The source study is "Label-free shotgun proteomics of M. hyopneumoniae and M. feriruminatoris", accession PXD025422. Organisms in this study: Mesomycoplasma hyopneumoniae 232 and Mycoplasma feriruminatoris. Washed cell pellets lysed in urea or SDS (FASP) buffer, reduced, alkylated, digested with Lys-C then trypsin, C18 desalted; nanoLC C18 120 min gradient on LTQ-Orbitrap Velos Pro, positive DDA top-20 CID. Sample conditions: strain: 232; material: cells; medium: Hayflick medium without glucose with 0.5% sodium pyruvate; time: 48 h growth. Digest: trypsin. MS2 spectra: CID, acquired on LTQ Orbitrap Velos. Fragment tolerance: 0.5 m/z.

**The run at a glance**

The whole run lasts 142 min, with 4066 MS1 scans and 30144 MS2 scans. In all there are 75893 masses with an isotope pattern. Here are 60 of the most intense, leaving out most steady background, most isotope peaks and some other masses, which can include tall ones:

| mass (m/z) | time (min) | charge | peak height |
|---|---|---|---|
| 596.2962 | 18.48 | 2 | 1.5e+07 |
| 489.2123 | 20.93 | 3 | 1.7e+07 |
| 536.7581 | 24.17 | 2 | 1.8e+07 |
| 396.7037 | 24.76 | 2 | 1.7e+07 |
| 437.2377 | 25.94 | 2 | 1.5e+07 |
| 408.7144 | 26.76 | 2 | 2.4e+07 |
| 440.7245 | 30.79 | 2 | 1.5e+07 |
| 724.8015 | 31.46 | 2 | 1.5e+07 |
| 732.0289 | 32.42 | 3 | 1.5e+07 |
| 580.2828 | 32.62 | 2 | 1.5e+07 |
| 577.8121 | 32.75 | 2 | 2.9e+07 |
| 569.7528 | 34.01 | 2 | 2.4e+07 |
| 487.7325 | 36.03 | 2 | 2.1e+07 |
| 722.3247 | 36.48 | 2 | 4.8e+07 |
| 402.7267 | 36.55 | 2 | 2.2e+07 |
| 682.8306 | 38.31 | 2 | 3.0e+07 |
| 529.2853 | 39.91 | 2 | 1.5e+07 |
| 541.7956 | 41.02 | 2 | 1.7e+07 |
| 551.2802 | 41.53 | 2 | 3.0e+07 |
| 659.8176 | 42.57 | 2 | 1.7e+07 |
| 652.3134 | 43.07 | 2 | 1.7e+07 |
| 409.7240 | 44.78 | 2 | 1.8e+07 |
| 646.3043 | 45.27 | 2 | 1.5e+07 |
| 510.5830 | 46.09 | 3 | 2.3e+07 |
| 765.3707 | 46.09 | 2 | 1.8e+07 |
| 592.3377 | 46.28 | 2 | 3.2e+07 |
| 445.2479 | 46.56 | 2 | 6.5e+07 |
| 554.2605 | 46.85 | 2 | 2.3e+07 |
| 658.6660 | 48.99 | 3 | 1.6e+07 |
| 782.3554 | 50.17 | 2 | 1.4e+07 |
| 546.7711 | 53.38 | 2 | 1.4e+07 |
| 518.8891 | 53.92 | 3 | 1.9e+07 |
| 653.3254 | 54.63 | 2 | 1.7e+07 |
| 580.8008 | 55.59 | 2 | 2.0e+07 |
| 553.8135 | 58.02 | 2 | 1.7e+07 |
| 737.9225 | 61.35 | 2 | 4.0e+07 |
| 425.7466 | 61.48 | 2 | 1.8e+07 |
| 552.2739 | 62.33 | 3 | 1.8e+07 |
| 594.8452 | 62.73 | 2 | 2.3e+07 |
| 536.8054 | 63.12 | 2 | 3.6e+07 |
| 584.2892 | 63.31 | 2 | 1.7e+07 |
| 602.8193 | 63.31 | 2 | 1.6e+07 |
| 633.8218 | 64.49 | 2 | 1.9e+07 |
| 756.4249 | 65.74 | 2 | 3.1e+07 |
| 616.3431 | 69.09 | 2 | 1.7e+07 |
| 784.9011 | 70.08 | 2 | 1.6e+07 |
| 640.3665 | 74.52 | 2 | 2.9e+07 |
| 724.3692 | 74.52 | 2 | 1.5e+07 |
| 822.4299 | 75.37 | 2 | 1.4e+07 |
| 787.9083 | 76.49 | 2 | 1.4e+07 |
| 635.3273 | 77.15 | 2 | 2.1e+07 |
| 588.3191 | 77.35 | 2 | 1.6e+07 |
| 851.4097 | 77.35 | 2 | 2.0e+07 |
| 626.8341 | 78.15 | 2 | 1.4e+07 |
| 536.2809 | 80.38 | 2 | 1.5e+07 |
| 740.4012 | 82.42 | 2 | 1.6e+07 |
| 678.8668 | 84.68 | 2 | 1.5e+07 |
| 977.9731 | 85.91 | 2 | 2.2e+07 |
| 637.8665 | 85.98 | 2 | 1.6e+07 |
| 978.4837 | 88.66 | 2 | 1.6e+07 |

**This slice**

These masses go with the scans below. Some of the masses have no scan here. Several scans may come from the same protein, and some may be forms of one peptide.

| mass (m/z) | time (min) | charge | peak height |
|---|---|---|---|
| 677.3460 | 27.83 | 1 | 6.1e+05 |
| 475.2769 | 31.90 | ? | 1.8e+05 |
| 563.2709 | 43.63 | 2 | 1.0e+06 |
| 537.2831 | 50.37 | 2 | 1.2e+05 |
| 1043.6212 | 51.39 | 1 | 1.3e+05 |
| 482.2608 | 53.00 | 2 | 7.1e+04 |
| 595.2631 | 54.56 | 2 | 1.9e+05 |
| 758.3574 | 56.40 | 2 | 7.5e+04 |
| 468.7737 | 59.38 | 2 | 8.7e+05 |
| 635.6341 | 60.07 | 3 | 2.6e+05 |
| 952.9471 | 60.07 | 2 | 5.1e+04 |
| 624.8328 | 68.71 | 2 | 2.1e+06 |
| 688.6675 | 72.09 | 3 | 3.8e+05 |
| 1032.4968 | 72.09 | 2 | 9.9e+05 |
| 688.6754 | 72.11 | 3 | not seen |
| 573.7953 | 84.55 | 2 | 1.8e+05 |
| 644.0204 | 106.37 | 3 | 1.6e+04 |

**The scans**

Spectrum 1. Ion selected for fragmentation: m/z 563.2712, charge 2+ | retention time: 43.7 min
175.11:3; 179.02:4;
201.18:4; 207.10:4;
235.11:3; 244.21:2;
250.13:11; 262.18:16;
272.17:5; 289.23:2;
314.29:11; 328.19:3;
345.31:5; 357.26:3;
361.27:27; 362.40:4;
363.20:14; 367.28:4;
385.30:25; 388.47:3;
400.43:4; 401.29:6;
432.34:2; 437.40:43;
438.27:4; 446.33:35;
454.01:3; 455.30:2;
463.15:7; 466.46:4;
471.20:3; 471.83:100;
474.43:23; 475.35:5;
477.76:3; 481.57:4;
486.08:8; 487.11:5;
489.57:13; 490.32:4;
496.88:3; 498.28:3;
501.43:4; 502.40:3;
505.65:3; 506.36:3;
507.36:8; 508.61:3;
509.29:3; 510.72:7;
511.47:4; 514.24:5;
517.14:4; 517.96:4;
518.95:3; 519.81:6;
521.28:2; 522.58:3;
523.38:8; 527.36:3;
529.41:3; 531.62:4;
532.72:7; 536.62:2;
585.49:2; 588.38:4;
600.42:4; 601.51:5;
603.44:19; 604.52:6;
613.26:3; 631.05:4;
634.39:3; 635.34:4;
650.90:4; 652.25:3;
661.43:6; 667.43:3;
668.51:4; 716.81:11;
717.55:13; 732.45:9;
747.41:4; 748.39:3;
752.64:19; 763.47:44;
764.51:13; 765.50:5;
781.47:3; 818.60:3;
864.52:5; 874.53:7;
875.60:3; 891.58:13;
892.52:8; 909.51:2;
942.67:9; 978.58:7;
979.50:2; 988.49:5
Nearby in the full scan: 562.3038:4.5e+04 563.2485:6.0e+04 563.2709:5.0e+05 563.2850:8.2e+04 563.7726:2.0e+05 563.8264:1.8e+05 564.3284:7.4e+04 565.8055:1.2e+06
Peak annotations:
  175.11 y1 +R
  262.18 y2 +S
  361.27 y3 +V
  474.43 y4 +I
  603.44 y5 +E
  763.47 y6 +C[+57.0215]
  891.58 y7 +Q
  446.33 y7++
  978.58 y8 +S
  235.11 b2 +FS
  363.20 b3 +Q
  652.25 b5 +C[+57.0215]E
  864.52 b7 +IV
  244.21 y2-H2O
  874.53 y7-NH3
  437.40 y7-H2O++
  345.31 b3-H2O
  634.39 b5-H2O
  635.34 b5-NH3
  747.41 b6-H2O
  362.40 y3 isotope
  475.35 y4 isotope
  604.52 y5 isotope
  764.51 y6 isotope
  875.60 y7-NH3 isotope
  892.52 y7 isotope
  979.50 y8 isotope
Proposed sequence: FSQC[+57.0215]EIVSR, 0.99

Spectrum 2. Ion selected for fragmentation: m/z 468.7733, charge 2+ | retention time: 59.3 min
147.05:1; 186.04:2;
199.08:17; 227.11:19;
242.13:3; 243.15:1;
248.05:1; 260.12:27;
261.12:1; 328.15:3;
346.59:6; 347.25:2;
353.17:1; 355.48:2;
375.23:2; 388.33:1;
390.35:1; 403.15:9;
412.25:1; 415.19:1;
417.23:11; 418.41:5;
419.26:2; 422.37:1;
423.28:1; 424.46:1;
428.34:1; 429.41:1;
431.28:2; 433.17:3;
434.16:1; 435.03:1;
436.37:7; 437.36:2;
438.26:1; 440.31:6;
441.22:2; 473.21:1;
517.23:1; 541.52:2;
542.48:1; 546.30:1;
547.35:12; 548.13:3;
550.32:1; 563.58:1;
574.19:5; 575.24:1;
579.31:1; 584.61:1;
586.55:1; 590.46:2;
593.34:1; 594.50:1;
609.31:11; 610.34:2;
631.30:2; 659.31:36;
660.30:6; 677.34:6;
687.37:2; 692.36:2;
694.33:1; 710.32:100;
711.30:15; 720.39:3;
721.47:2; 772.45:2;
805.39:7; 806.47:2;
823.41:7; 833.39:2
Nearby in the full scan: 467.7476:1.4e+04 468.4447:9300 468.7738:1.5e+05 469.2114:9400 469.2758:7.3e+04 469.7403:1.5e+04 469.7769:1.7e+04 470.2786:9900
Peak annotations:
  260.12 y2 +IK
  609.31 y5 +YAD
  710.32 y6 +T
  823.41 y7 +L
  227.11 b2 +IL
  328.15 b3 +T
  677.34 b6 +YAD
  242.13 y2-H2O
  692.36 y6-H2O
  805.39 y7-H2O
  403.15 y7-H2O++
  659.31 b6-H2O
  199.08 a2
  610.34 y5 isotope
  711.30 y6 isotope
  806.47 y7-H2O isotope
Proposed sequence: ILTYADIK, 0.98

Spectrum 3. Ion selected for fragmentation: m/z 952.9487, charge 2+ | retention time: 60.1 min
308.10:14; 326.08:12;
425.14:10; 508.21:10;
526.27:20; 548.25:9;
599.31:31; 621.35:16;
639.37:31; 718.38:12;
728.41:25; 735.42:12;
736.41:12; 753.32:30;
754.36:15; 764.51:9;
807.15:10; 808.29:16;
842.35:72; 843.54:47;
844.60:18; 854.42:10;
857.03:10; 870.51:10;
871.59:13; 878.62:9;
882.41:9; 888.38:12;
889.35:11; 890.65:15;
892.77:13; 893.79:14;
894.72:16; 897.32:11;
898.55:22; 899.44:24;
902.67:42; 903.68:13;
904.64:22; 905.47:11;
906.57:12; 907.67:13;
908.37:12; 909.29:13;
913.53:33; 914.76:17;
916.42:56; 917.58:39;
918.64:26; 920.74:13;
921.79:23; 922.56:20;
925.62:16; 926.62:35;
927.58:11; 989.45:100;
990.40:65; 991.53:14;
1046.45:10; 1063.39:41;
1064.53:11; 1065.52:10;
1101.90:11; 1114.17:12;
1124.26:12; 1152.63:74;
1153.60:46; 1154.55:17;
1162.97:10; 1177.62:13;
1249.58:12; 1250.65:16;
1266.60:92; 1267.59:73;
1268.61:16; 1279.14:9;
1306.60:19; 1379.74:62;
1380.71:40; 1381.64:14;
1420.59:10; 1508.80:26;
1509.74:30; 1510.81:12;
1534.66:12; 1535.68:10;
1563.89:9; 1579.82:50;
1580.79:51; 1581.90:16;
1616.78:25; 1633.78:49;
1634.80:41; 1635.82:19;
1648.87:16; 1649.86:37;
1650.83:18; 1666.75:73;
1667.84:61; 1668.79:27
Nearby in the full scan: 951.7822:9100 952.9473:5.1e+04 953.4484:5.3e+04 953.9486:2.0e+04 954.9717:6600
Peak annotations:
  599.31 y5
  728.41 y6 +E
  842.35 y7 +N
  989.45 y8 +F
  1152.63 y9 +Y
  1266.60 y10 +N
  1379.74 y11 +L
  1508.80 y12 +E
  1579.82 y13 +A
  1666.75 y14 +S
  902.67 y15++ +H
  326.08 b3 +THS
  526.27 b5 +AE
  639.37 b6 +L
  753.32 b7 +N
  916.42 b8 +Y
  1063.39 b9 +F
  1177.62 b10 +N
  1306.60 b11 +E
  1420.59 b12 +N
  1534.66 b13 +N
  1633.78 b14 +V
  1249.58 y10-NH3
  308.10 b3-H2O
  508.21 b5-H2O
  621.35 b6-H2O
  735.42 b7-H2O
  736.41 b7-NH3
  898.55 b8-H2O
  899.44 b8-NH3
  1046.45 b9-NH3
  1616.78 b14-NH3
  754.36 b7 isotope
  843.54 y7 isotope
  917.58 b8 isotope
  990.40 y8 isotope
  1064.53 b9 isotope
  1153.60 y9 isotope
  1267.59 y10 isotope
  1380.71 y11 isotope
  1509.74 y12 isotope
  1535.68 b13 isotope
  1580.79 y13 isotope
  1634.80 b14 isotope
  1667.84 y14 isotope
Proposed sequence: THSAELNYFNENNVPR, 0.99

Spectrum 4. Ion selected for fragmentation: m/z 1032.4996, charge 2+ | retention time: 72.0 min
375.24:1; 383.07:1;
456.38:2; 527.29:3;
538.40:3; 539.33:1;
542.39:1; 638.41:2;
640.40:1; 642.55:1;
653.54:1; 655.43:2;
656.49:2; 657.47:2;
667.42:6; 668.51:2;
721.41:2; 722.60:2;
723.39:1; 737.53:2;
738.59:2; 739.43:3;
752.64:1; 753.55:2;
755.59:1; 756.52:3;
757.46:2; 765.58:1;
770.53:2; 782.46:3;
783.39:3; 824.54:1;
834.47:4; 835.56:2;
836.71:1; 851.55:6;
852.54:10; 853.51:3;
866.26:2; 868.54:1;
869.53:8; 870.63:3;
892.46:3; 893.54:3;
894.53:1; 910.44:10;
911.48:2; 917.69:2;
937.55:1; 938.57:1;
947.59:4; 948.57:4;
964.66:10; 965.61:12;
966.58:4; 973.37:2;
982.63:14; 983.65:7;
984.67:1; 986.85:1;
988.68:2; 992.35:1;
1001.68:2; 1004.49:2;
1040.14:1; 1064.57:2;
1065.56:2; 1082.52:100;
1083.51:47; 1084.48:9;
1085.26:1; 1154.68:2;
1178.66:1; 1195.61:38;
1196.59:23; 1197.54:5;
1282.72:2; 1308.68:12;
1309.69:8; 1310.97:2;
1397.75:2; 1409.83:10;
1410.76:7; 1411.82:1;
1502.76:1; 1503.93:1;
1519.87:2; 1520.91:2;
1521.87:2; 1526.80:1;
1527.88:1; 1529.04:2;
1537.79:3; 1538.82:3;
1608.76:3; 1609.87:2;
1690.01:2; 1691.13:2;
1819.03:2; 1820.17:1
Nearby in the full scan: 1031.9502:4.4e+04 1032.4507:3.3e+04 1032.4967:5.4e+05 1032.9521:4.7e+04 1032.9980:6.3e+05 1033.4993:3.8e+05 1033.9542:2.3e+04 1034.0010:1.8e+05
Peak annotations:
  538.40 y4
  667.42 y5 +E
  782.46 y6 +D
  910.44 y7 +Q
  1082.52 y9 +GD
  1195.61 y10 +I
  1308.68 y11 +L
  1409.83 y12 +T
  1537.79 y13 +Q
  1608.76 y14 +A
  527.29 b5
  655.43 b6 +Q
  756.52 b7 +T
  869.53 b8 +L
  982.63 b9 +I
  1282.72 b12 +GDQ
  892.46 y7-H2O
  893.54 y7-NH3
  738.59 b7-H2O
  739.43 b7-NH3
  851.55 b8-H2O
  852.54 b8-NH3
  964.66 b9-H2O
  965.61 b9-NH3
  668.51 y5 isotope
  853.51 b8-NH3 isotope
  870.63 b8 isotope
  894.53 y7-NH3 isotope
  911.48 y7 isotope
  966.58 b9-NH3 isotope
  983.65 b9 isotope
  1083.51 y9 isotope
  1196.59 y10 isotope
  1309.69 y11 isotope
  1410.76 y12 isotope
  1538.82 y13 isotope
  1609.87 y14 isotope
Proposed sequence: VLNEAQTLIGDQDEYEAR, 0.99

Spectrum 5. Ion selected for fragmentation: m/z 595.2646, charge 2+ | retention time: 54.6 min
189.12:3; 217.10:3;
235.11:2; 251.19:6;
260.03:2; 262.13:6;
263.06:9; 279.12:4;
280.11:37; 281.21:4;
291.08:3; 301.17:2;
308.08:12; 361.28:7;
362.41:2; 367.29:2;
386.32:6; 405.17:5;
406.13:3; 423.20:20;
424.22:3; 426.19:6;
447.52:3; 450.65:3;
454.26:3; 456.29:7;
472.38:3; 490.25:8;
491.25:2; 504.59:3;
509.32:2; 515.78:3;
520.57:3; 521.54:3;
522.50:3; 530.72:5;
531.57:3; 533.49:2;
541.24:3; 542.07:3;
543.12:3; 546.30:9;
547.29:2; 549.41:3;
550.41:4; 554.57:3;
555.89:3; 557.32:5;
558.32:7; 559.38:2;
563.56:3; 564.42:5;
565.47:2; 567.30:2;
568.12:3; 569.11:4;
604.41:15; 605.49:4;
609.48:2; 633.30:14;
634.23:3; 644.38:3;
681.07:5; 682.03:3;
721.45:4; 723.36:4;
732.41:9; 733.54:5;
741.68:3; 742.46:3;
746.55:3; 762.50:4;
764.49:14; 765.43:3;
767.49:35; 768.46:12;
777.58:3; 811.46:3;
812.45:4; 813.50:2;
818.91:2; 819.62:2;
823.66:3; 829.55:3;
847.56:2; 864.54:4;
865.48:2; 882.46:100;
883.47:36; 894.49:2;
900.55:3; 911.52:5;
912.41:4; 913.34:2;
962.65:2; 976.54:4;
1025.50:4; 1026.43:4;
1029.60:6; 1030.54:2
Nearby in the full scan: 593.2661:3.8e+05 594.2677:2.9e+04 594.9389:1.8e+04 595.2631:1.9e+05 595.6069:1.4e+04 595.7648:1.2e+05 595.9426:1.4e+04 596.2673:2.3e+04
Peak annotations:
  361.28 y3 +TLK
  490.25 y4 +E
  604.41 y5 +N
  767.49 y6 +Y
  882.46 y7 +D
  1029.60 y8 +F
  308.08 b2 +C[+57.0215]F
  423.20 b3 +D
  405.17 b3-H2O
  1025.50 b8-H2O
  1026.43 b8-NH3
  280.11 a2
  362.41 y3 isotope
  424.22 b3 isotope
  491.25 y4 isotope
  605.49 y5 isotope
  768.46 y6 isotope
  883.47 y7 isotope
  1030.54 y8 isotope
Proposed sequence: C[+57.0215]FDYNETLK, 0.99

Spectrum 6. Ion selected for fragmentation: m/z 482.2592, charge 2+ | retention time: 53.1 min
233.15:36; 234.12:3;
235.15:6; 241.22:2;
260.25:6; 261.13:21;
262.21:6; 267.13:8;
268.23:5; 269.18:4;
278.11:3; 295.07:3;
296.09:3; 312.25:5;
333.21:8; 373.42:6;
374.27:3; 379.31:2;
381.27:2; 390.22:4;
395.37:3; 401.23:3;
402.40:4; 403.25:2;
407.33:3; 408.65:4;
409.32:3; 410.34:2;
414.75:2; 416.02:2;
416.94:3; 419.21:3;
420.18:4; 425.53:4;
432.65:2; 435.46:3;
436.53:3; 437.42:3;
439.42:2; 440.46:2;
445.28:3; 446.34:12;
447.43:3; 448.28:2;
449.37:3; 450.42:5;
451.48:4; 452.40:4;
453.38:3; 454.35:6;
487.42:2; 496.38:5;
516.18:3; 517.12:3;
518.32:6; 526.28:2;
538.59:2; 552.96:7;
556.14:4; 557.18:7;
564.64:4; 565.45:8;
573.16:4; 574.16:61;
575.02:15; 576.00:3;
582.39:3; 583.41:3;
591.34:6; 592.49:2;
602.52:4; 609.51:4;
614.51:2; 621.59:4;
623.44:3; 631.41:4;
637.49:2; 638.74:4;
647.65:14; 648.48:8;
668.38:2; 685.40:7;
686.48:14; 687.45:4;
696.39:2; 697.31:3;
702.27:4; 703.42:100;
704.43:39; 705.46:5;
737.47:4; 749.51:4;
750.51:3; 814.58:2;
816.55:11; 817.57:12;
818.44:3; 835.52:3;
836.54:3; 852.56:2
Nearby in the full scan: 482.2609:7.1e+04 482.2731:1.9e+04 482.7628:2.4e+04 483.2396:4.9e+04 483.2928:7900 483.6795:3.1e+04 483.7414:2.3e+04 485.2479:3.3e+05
Peak annotations:
  262.21 y2 +DK
  333.21 y3 +A
  446.34 y4 +I
  703.42 y6 +EQ
  816.55 y7 +L
  261.13 b2 +FL
  390.22 b3 +E
  518.32 b4 +Q
  631.41 b5 +I
  817.57 b7 +AD
  686.48 y6-NH3
  233.15 a2
  447.43 y4 isotope
  687.45 y6-NH3 isotope
  704.43 y6 isotope
  818.44 b7 isotope
Proposed sequence: FLEQIADK, 0.99

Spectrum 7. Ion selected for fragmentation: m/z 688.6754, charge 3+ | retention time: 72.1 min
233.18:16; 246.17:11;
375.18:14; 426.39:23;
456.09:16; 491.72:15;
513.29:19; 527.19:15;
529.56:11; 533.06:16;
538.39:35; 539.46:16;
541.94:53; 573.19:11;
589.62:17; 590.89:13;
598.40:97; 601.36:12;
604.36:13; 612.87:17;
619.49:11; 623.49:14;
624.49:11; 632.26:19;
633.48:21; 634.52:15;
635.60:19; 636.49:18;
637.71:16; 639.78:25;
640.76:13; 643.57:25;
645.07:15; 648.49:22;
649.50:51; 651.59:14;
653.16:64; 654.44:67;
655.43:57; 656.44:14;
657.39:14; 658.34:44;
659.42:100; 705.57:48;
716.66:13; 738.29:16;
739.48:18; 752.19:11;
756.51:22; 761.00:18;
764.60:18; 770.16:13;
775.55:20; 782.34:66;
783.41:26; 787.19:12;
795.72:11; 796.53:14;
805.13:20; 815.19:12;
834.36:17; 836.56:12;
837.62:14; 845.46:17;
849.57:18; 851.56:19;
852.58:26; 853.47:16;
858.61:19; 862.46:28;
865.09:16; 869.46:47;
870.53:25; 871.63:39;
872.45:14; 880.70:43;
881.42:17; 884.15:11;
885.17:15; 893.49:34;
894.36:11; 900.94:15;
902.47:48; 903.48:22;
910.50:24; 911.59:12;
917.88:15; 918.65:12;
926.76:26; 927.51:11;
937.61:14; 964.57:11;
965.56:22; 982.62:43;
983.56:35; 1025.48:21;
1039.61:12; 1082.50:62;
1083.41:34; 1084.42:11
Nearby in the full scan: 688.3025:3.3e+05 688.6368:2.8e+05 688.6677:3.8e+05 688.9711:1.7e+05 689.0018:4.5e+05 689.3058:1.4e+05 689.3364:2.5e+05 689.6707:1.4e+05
The same neutral mass as scan 4, at another charge and at about the same time. Shared peaks include scan 4's b7, b9, y4, y6 and y9.
Peak annotations:
  246.17 y2 +AR
  375.18 y3 +E
  538.39 y4 +Y
  782.34 y6 +DE
  1025.48 y8 +DQ
  1082.50 y9 +G
  541.94 y9++
  598.40 y10++ +I
  705.57 y12++ +TL
  805.13 y14++ +AQ
  926.76 y16++ +NE
  756.51 b7
  982.62 b9 +LI
  1039.61 b10 +G
  845.46 b15++
  869.46 y15++ or b8
  539.46 y4 isotope
  783.41 y6 isotope
  983.56 b9 isotope
  1083.41 y9 isotope
Proposed sequence: VLNEAQTLIGDQDEYEAR, 0.90

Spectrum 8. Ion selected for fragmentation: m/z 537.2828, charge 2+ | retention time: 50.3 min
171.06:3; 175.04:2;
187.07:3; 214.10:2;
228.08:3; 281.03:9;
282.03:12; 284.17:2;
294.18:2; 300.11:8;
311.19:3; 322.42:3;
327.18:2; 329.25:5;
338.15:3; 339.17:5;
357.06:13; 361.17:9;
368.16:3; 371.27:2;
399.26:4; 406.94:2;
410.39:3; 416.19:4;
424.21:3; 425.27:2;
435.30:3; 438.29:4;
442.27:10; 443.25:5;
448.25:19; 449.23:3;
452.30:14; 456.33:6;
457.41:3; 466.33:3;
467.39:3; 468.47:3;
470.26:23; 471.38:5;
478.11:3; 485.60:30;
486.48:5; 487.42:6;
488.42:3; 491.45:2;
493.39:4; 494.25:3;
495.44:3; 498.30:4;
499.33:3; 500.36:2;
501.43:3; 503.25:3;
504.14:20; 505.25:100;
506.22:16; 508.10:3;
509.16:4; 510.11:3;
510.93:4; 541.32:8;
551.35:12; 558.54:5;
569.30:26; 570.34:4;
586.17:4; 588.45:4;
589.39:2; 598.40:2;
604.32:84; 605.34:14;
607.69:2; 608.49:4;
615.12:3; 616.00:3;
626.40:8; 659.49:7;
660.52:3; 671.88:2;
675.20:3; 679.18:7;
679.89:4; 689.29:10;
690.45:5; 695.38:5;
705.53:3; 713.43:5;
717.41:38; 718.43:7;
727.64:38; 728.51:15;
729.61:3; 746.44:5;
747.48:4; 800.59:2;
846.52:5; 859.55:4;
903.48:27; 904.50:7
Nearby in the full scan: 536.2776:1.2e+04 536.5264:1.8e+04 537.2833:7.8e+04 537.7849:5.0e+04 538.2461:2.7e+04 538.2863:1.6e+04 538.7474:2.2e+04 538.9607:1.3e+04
Peak annotations:
  175.04 y1 +R
  361.17 y3 +GE
  448.25 y4 +S
  505.25 y5 +G
  604.32 y6 +V
  717.41 y7 +I
  846.52 y8 +E
  903.48 y9 +G
  171.06 b2 +GI
  228.08 b3 +G
  357.06 b4 +E
  470.26 b5 +I
  569.30 b6 +V
  626.40 b7 +G
  713.43 b8 +S
  339.17 b4-H2O
  551.35 b6-H2O
  695.38 b8-H2O
  442.27 a5
  452.30 b5-H2O or y9++
  449.23 y4 isotope
  471.38 b5 isotope
  506.22 y5 isotope
  570.34 b6 isotope
  605.34 y6 isotope
  718.43 y7 isotope
  904.50 y9 isotope
Proposed sequence: GIGEIVGSGER, 0.99

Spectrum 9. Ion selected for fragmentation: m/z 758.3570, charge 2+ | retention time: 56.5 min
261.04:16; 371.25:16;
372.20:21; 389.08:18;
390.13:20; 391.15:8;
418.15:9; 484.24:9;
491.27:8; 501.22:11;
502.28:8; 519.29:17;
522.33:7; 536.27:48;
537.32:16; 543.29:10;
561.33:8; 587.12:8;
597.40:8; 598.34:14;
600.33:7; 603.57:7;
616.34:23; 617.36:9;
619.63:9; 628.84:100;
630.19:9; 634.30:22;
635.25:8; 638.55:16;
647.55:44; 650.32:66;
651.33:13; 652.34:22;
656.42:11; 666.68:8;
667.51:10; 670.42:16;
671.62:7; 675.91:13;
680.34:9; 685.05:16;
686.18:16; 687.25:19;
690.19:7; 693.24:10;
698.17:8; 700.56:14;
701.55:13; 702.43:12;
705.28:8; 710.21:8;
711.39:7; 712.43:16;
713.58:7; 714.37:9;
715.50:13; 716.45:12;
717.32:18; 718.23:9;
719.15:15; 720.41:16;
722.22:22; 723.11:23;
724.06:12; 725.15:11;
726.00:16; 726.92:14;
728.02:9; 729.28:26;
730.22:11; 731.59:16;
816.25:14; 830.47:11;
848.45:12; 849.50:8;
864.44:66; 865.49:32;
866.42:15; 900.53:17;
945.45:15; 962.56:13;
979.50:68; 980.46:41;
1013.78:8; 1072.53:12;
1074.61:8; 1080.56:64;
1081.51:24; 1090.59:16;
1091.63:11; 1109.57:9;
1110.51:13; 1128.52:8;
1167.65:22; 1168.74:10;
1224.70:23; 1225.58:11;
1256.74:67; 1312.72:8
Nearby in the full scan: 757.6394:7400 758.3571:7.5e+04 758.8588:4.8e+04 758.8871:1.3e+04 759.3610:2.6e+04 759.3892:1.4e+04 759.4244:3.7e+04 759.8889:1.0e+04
Peak annotations:
  261.04 y2 +NK
  389.08 y3 +Q
  536.27 y4 +F
  650.32 y5 +N
  864.44 y7 +IT
  979.50 y8 +D
  1080.56 y9 +T
  1167.65 y10 +S
  1224.70 y11 +G
  656.42 y12++ +S
  685.05 y13++ +G
  652.34 b7
  371.25 y3-H2O
  372.20 y3-NH3
  647.55 y12-H2O++
  418.15 b5-H2O
  634.30 b7-H2O
  848.45 b9-H2O
  1109.57 b11-H2O
  1110.51 b11-NH3
  519.29 y4-NH3 or b6-H2O
  651.33 y5 isotope
  849.50 b9-H2O isotope
  865.49 y7 isotope
  1081.51 y9 isotope
  1168.74 y10 isotope
  1225.58 y11 isotope
Proposed sequence: FGSGSTDITNFQNK, 0.99

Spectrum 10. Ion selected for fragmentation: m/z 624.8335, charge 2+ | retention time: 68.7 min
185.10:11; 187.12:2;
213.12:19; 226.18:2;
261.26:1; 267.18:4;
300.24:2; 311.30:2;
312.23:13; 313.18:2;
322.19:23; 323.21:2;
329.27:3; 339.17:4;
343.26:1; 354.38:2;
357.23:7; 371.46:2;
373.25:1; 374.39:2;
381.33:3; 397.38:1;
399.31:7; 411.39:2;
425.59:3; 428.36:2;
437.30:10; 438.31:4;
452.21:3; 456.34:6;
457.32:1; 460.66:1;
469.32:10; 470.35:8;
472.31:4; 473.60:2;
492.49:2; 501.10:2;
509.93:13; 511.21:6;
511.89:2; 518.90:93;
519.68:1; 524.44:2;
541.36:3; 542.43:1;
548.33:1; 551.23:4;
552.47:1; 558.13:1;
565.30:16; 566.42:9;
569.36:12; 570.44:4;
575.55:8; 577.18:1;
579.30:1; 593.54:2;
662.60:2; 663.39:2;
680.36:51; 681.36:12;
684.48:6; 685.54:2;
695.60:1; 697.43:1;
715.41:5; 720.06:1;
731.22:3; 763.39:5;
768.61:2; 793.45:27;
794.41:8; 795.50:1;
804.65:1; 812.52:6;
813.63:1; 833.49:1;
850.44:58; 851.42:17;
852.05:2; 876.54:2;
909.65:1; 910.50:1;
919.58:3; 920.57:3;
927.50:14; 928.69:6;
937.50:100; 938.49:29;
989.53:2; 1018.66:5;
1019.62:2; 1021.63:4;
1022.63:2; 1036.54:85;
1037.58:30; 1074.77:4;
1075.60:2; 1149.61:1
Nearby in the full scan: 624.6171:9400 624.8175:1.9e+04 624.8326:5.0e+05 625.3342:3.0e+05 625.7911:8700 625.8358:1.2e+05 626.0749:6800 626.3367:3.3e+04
Peak annotations:
  322.19 y2 +FR
  437.30 y3 +D
  565.30 y4 +Q
  680.36 y5 +D
  793.45 y6 +L
  850.44 y7 +G
  937.50 y8 +S
  469.32 y8++
  1036.54 y9 +V
  518.90 y9++
  575.55 y10++ +I
  213.12 b2 +VI
  312.23 b3 +V
  399.31 b4 +S
  456.34 b5 +G
  569.36 b6 +L
  684.48 b7 +D
  812.52 b8 +Q
  927.50 b9 +D
  919.58 y8-H2O
  1018.66 y9-H2O
  509.93 y9-H2O++
  381.33 b4-H2O
  185.10 a2
  541.36 a6
  457.32 b5 isotope
  570.44 b6 isotope
  681.36 y5 isotope
  685.54 b7 isotope
  794.41 y6 isotope
  813.63 b8 isotope
  851.42 y7 isotope
  928.69 b9 isotope
  938.49 y8 isotope
  1019.62 y9-H2O isotope
  1037.58 y9 isotope
Proposed sequence: VIVSGLDQDFR, 0.99

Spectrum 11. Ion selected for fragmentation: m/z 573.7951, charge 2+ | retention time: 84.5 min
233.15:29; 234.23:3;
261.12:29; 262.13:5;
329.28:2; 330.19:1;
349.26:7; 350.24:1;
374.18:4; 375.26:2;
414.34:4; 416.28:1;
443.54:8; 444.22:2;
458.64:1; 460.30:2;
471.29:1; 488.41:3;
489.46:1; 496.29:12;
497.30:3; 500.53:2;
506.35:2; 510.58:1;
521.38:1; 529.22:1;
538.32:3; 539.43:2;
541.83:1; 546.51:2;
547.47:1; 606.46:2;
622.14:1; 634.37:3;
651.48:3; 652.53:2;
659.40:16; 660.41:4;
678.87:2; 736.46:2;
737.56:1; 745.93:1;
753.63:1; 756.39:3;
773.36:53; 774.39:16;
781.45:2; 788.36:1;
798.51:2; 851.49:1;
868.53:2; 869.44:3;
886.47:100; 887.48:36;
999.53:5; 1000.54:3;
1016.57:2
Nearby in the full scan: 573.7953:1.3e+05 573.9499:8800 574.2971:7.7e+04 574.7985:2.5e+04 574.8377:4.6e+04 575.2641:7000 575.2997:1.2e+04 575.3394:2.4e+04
Peak annotations:
  262.13 y2 +DK
  349.26 y3 +S
  496.29 y4 +F
  659.40 y5 +Y
  773.36 y6 +N
  886.47 y7 +I
  999.53 y8 +L
  500.53 y8++
  261.12 b2 +FL
  374.18 b3 +I
  488.41 b4 +N
  651.48 b5 +Y
  798.51 b6 +F
  1000.54 b8 +SD
  756.39 y6-NH3
  869.44 y7-NH3
  634.37 b5-NH3
  233.15 a2
  460.30 a4
  350.24 y3 isotope
  489.46 b4 isotope
  497.30 y4 isotope
  660.41 y5 isotope
  774.39 y6 isotope
  887.48 y7 isotope
Proposed sequence: FLINYFSDK, 0.99

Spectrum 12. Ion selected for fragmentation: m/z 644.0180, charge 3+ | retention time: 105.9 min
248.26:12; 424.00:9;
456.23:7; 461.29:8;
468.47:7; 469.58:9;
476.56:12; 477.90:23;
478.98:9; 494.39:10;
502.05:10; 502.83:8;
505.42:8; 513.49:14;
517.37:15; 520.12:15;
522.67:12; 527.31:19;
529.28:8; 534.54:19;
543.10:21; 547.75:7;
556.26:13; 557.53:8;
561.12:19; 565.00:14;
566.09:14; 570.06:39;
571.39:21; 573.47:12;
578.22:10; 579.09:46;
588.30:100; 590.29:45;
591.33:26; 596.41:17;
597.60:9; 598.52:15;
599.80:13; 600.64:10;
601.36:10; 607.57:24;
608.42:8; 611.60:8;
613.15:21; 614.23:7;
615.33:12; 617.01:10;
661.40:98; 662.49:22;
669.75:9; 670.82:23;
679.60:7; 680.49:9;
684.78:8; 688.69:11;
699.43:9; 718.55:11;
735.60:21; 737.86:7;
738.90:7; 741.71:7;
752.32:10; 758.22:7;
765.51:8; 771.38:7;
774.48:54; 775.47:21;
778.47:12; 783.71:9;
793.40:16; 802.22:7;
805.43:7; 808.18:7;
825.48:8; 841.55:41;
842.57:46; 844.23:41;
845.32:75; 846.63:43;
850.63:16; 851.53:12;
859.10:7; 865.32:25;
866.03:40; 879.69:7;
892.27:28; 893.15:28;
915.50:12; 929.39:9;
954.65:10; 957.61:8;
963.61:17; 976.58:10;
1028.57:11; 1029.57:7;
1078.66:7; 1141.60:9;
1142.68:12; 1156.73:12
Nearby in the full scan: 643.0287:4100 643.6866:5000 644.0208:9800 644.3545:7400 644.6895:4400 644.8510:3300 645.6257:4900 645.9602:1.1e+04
Peak annotations:
  248.26 y2 +TK
  461.29 y4 +NV
  590.29 y5 +E
  661.40 y6 +A
  774.48 y7 +I
  845.32 y8 +A
  976.58 y9 +M
  517.37 b5
  841.55 b8 +LPN
  954.65 b9 +L
  477.90 b9++
  1156.73 b11 +MA
  579.09 b11++
  670.82 b13++ +IA
  735.60 b14++ +E
  570.06 b11-H2O++
  662.49 y6 isotope
  775.47 y7 isotope
Proposed sequence: KPFGSLPNLMAIAENVTK, 0.90

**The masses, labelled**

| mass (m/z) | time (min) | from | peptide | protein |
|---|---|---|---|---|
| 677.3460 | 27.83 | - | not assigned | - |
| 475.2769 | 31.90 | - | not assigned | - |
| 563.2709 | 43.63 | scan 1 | FSQC[+57.0215]EIVSR | tdk |
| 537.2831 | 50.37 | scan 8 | GIGEIVGSGER | Asparagine--tRNA ligase (A0A223MAZ7) |
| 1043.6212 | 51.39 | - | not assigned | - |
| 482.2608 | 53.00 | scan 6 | FLEQIADK | tdk |
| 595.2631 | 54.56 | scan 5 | C[+57.0215]FDYNETLK | Asparagine--tRNA ligase (A0A223MAZ7) |
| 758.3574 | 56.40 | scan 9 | FGSGSTDITNFQNK | a variant or close relative of Asparagine--tRNA ligase (A0A223MAZ7) |
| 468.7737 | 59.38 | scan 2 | ILTYADIK | tdk |
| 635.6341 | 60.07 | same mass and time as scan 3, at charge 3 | THSAELNYFNENNVPR | Asparagine--tRNA ligase (A0A223MAZ7) |
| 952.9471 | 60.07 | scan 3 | THSAELNYFNENNVPR | Asparagine--tRNA ligase (A0A223MAZ7) |
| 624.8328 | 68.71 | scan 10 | VIVSGLDQDFR | tdk |
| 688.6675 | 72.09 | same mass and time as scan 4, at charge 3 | VLNEAQTLIGDQDEYEAR | tdk |
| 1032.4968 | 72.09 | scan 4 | VLNEAQTLIGDQDEYEAR | tdk |
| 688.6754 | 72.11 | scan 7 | VLNEAQTLIGDQDEYEAR | tdk |
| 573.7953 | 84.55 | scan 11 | FLINYFSDK | Asparagine--tRNA ligase (A0A223MAZ7) |
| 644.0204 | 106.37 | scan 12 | KPFGSLPNLMAIAENVTK | tdk |

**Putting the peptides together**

- Scans 1, 2, 4, 6, 7, 10 and 12: 6 peptides of Thymidine kinase (tdk, Q5ZZT0, Mesomycoplasma hyopneumoniae). These scans cover residues 31-38, 50-58, 101-108, 112-122, 124-141 and 160-177 of its 184 residues.
- Scans 3, 5, 8, 9 and 11: 5 peptides of Asparagine--tRNA ligase (asnS_2, A0A223MAZ7, Mesomycoplasma hyopneumoniae) or of its close relatives.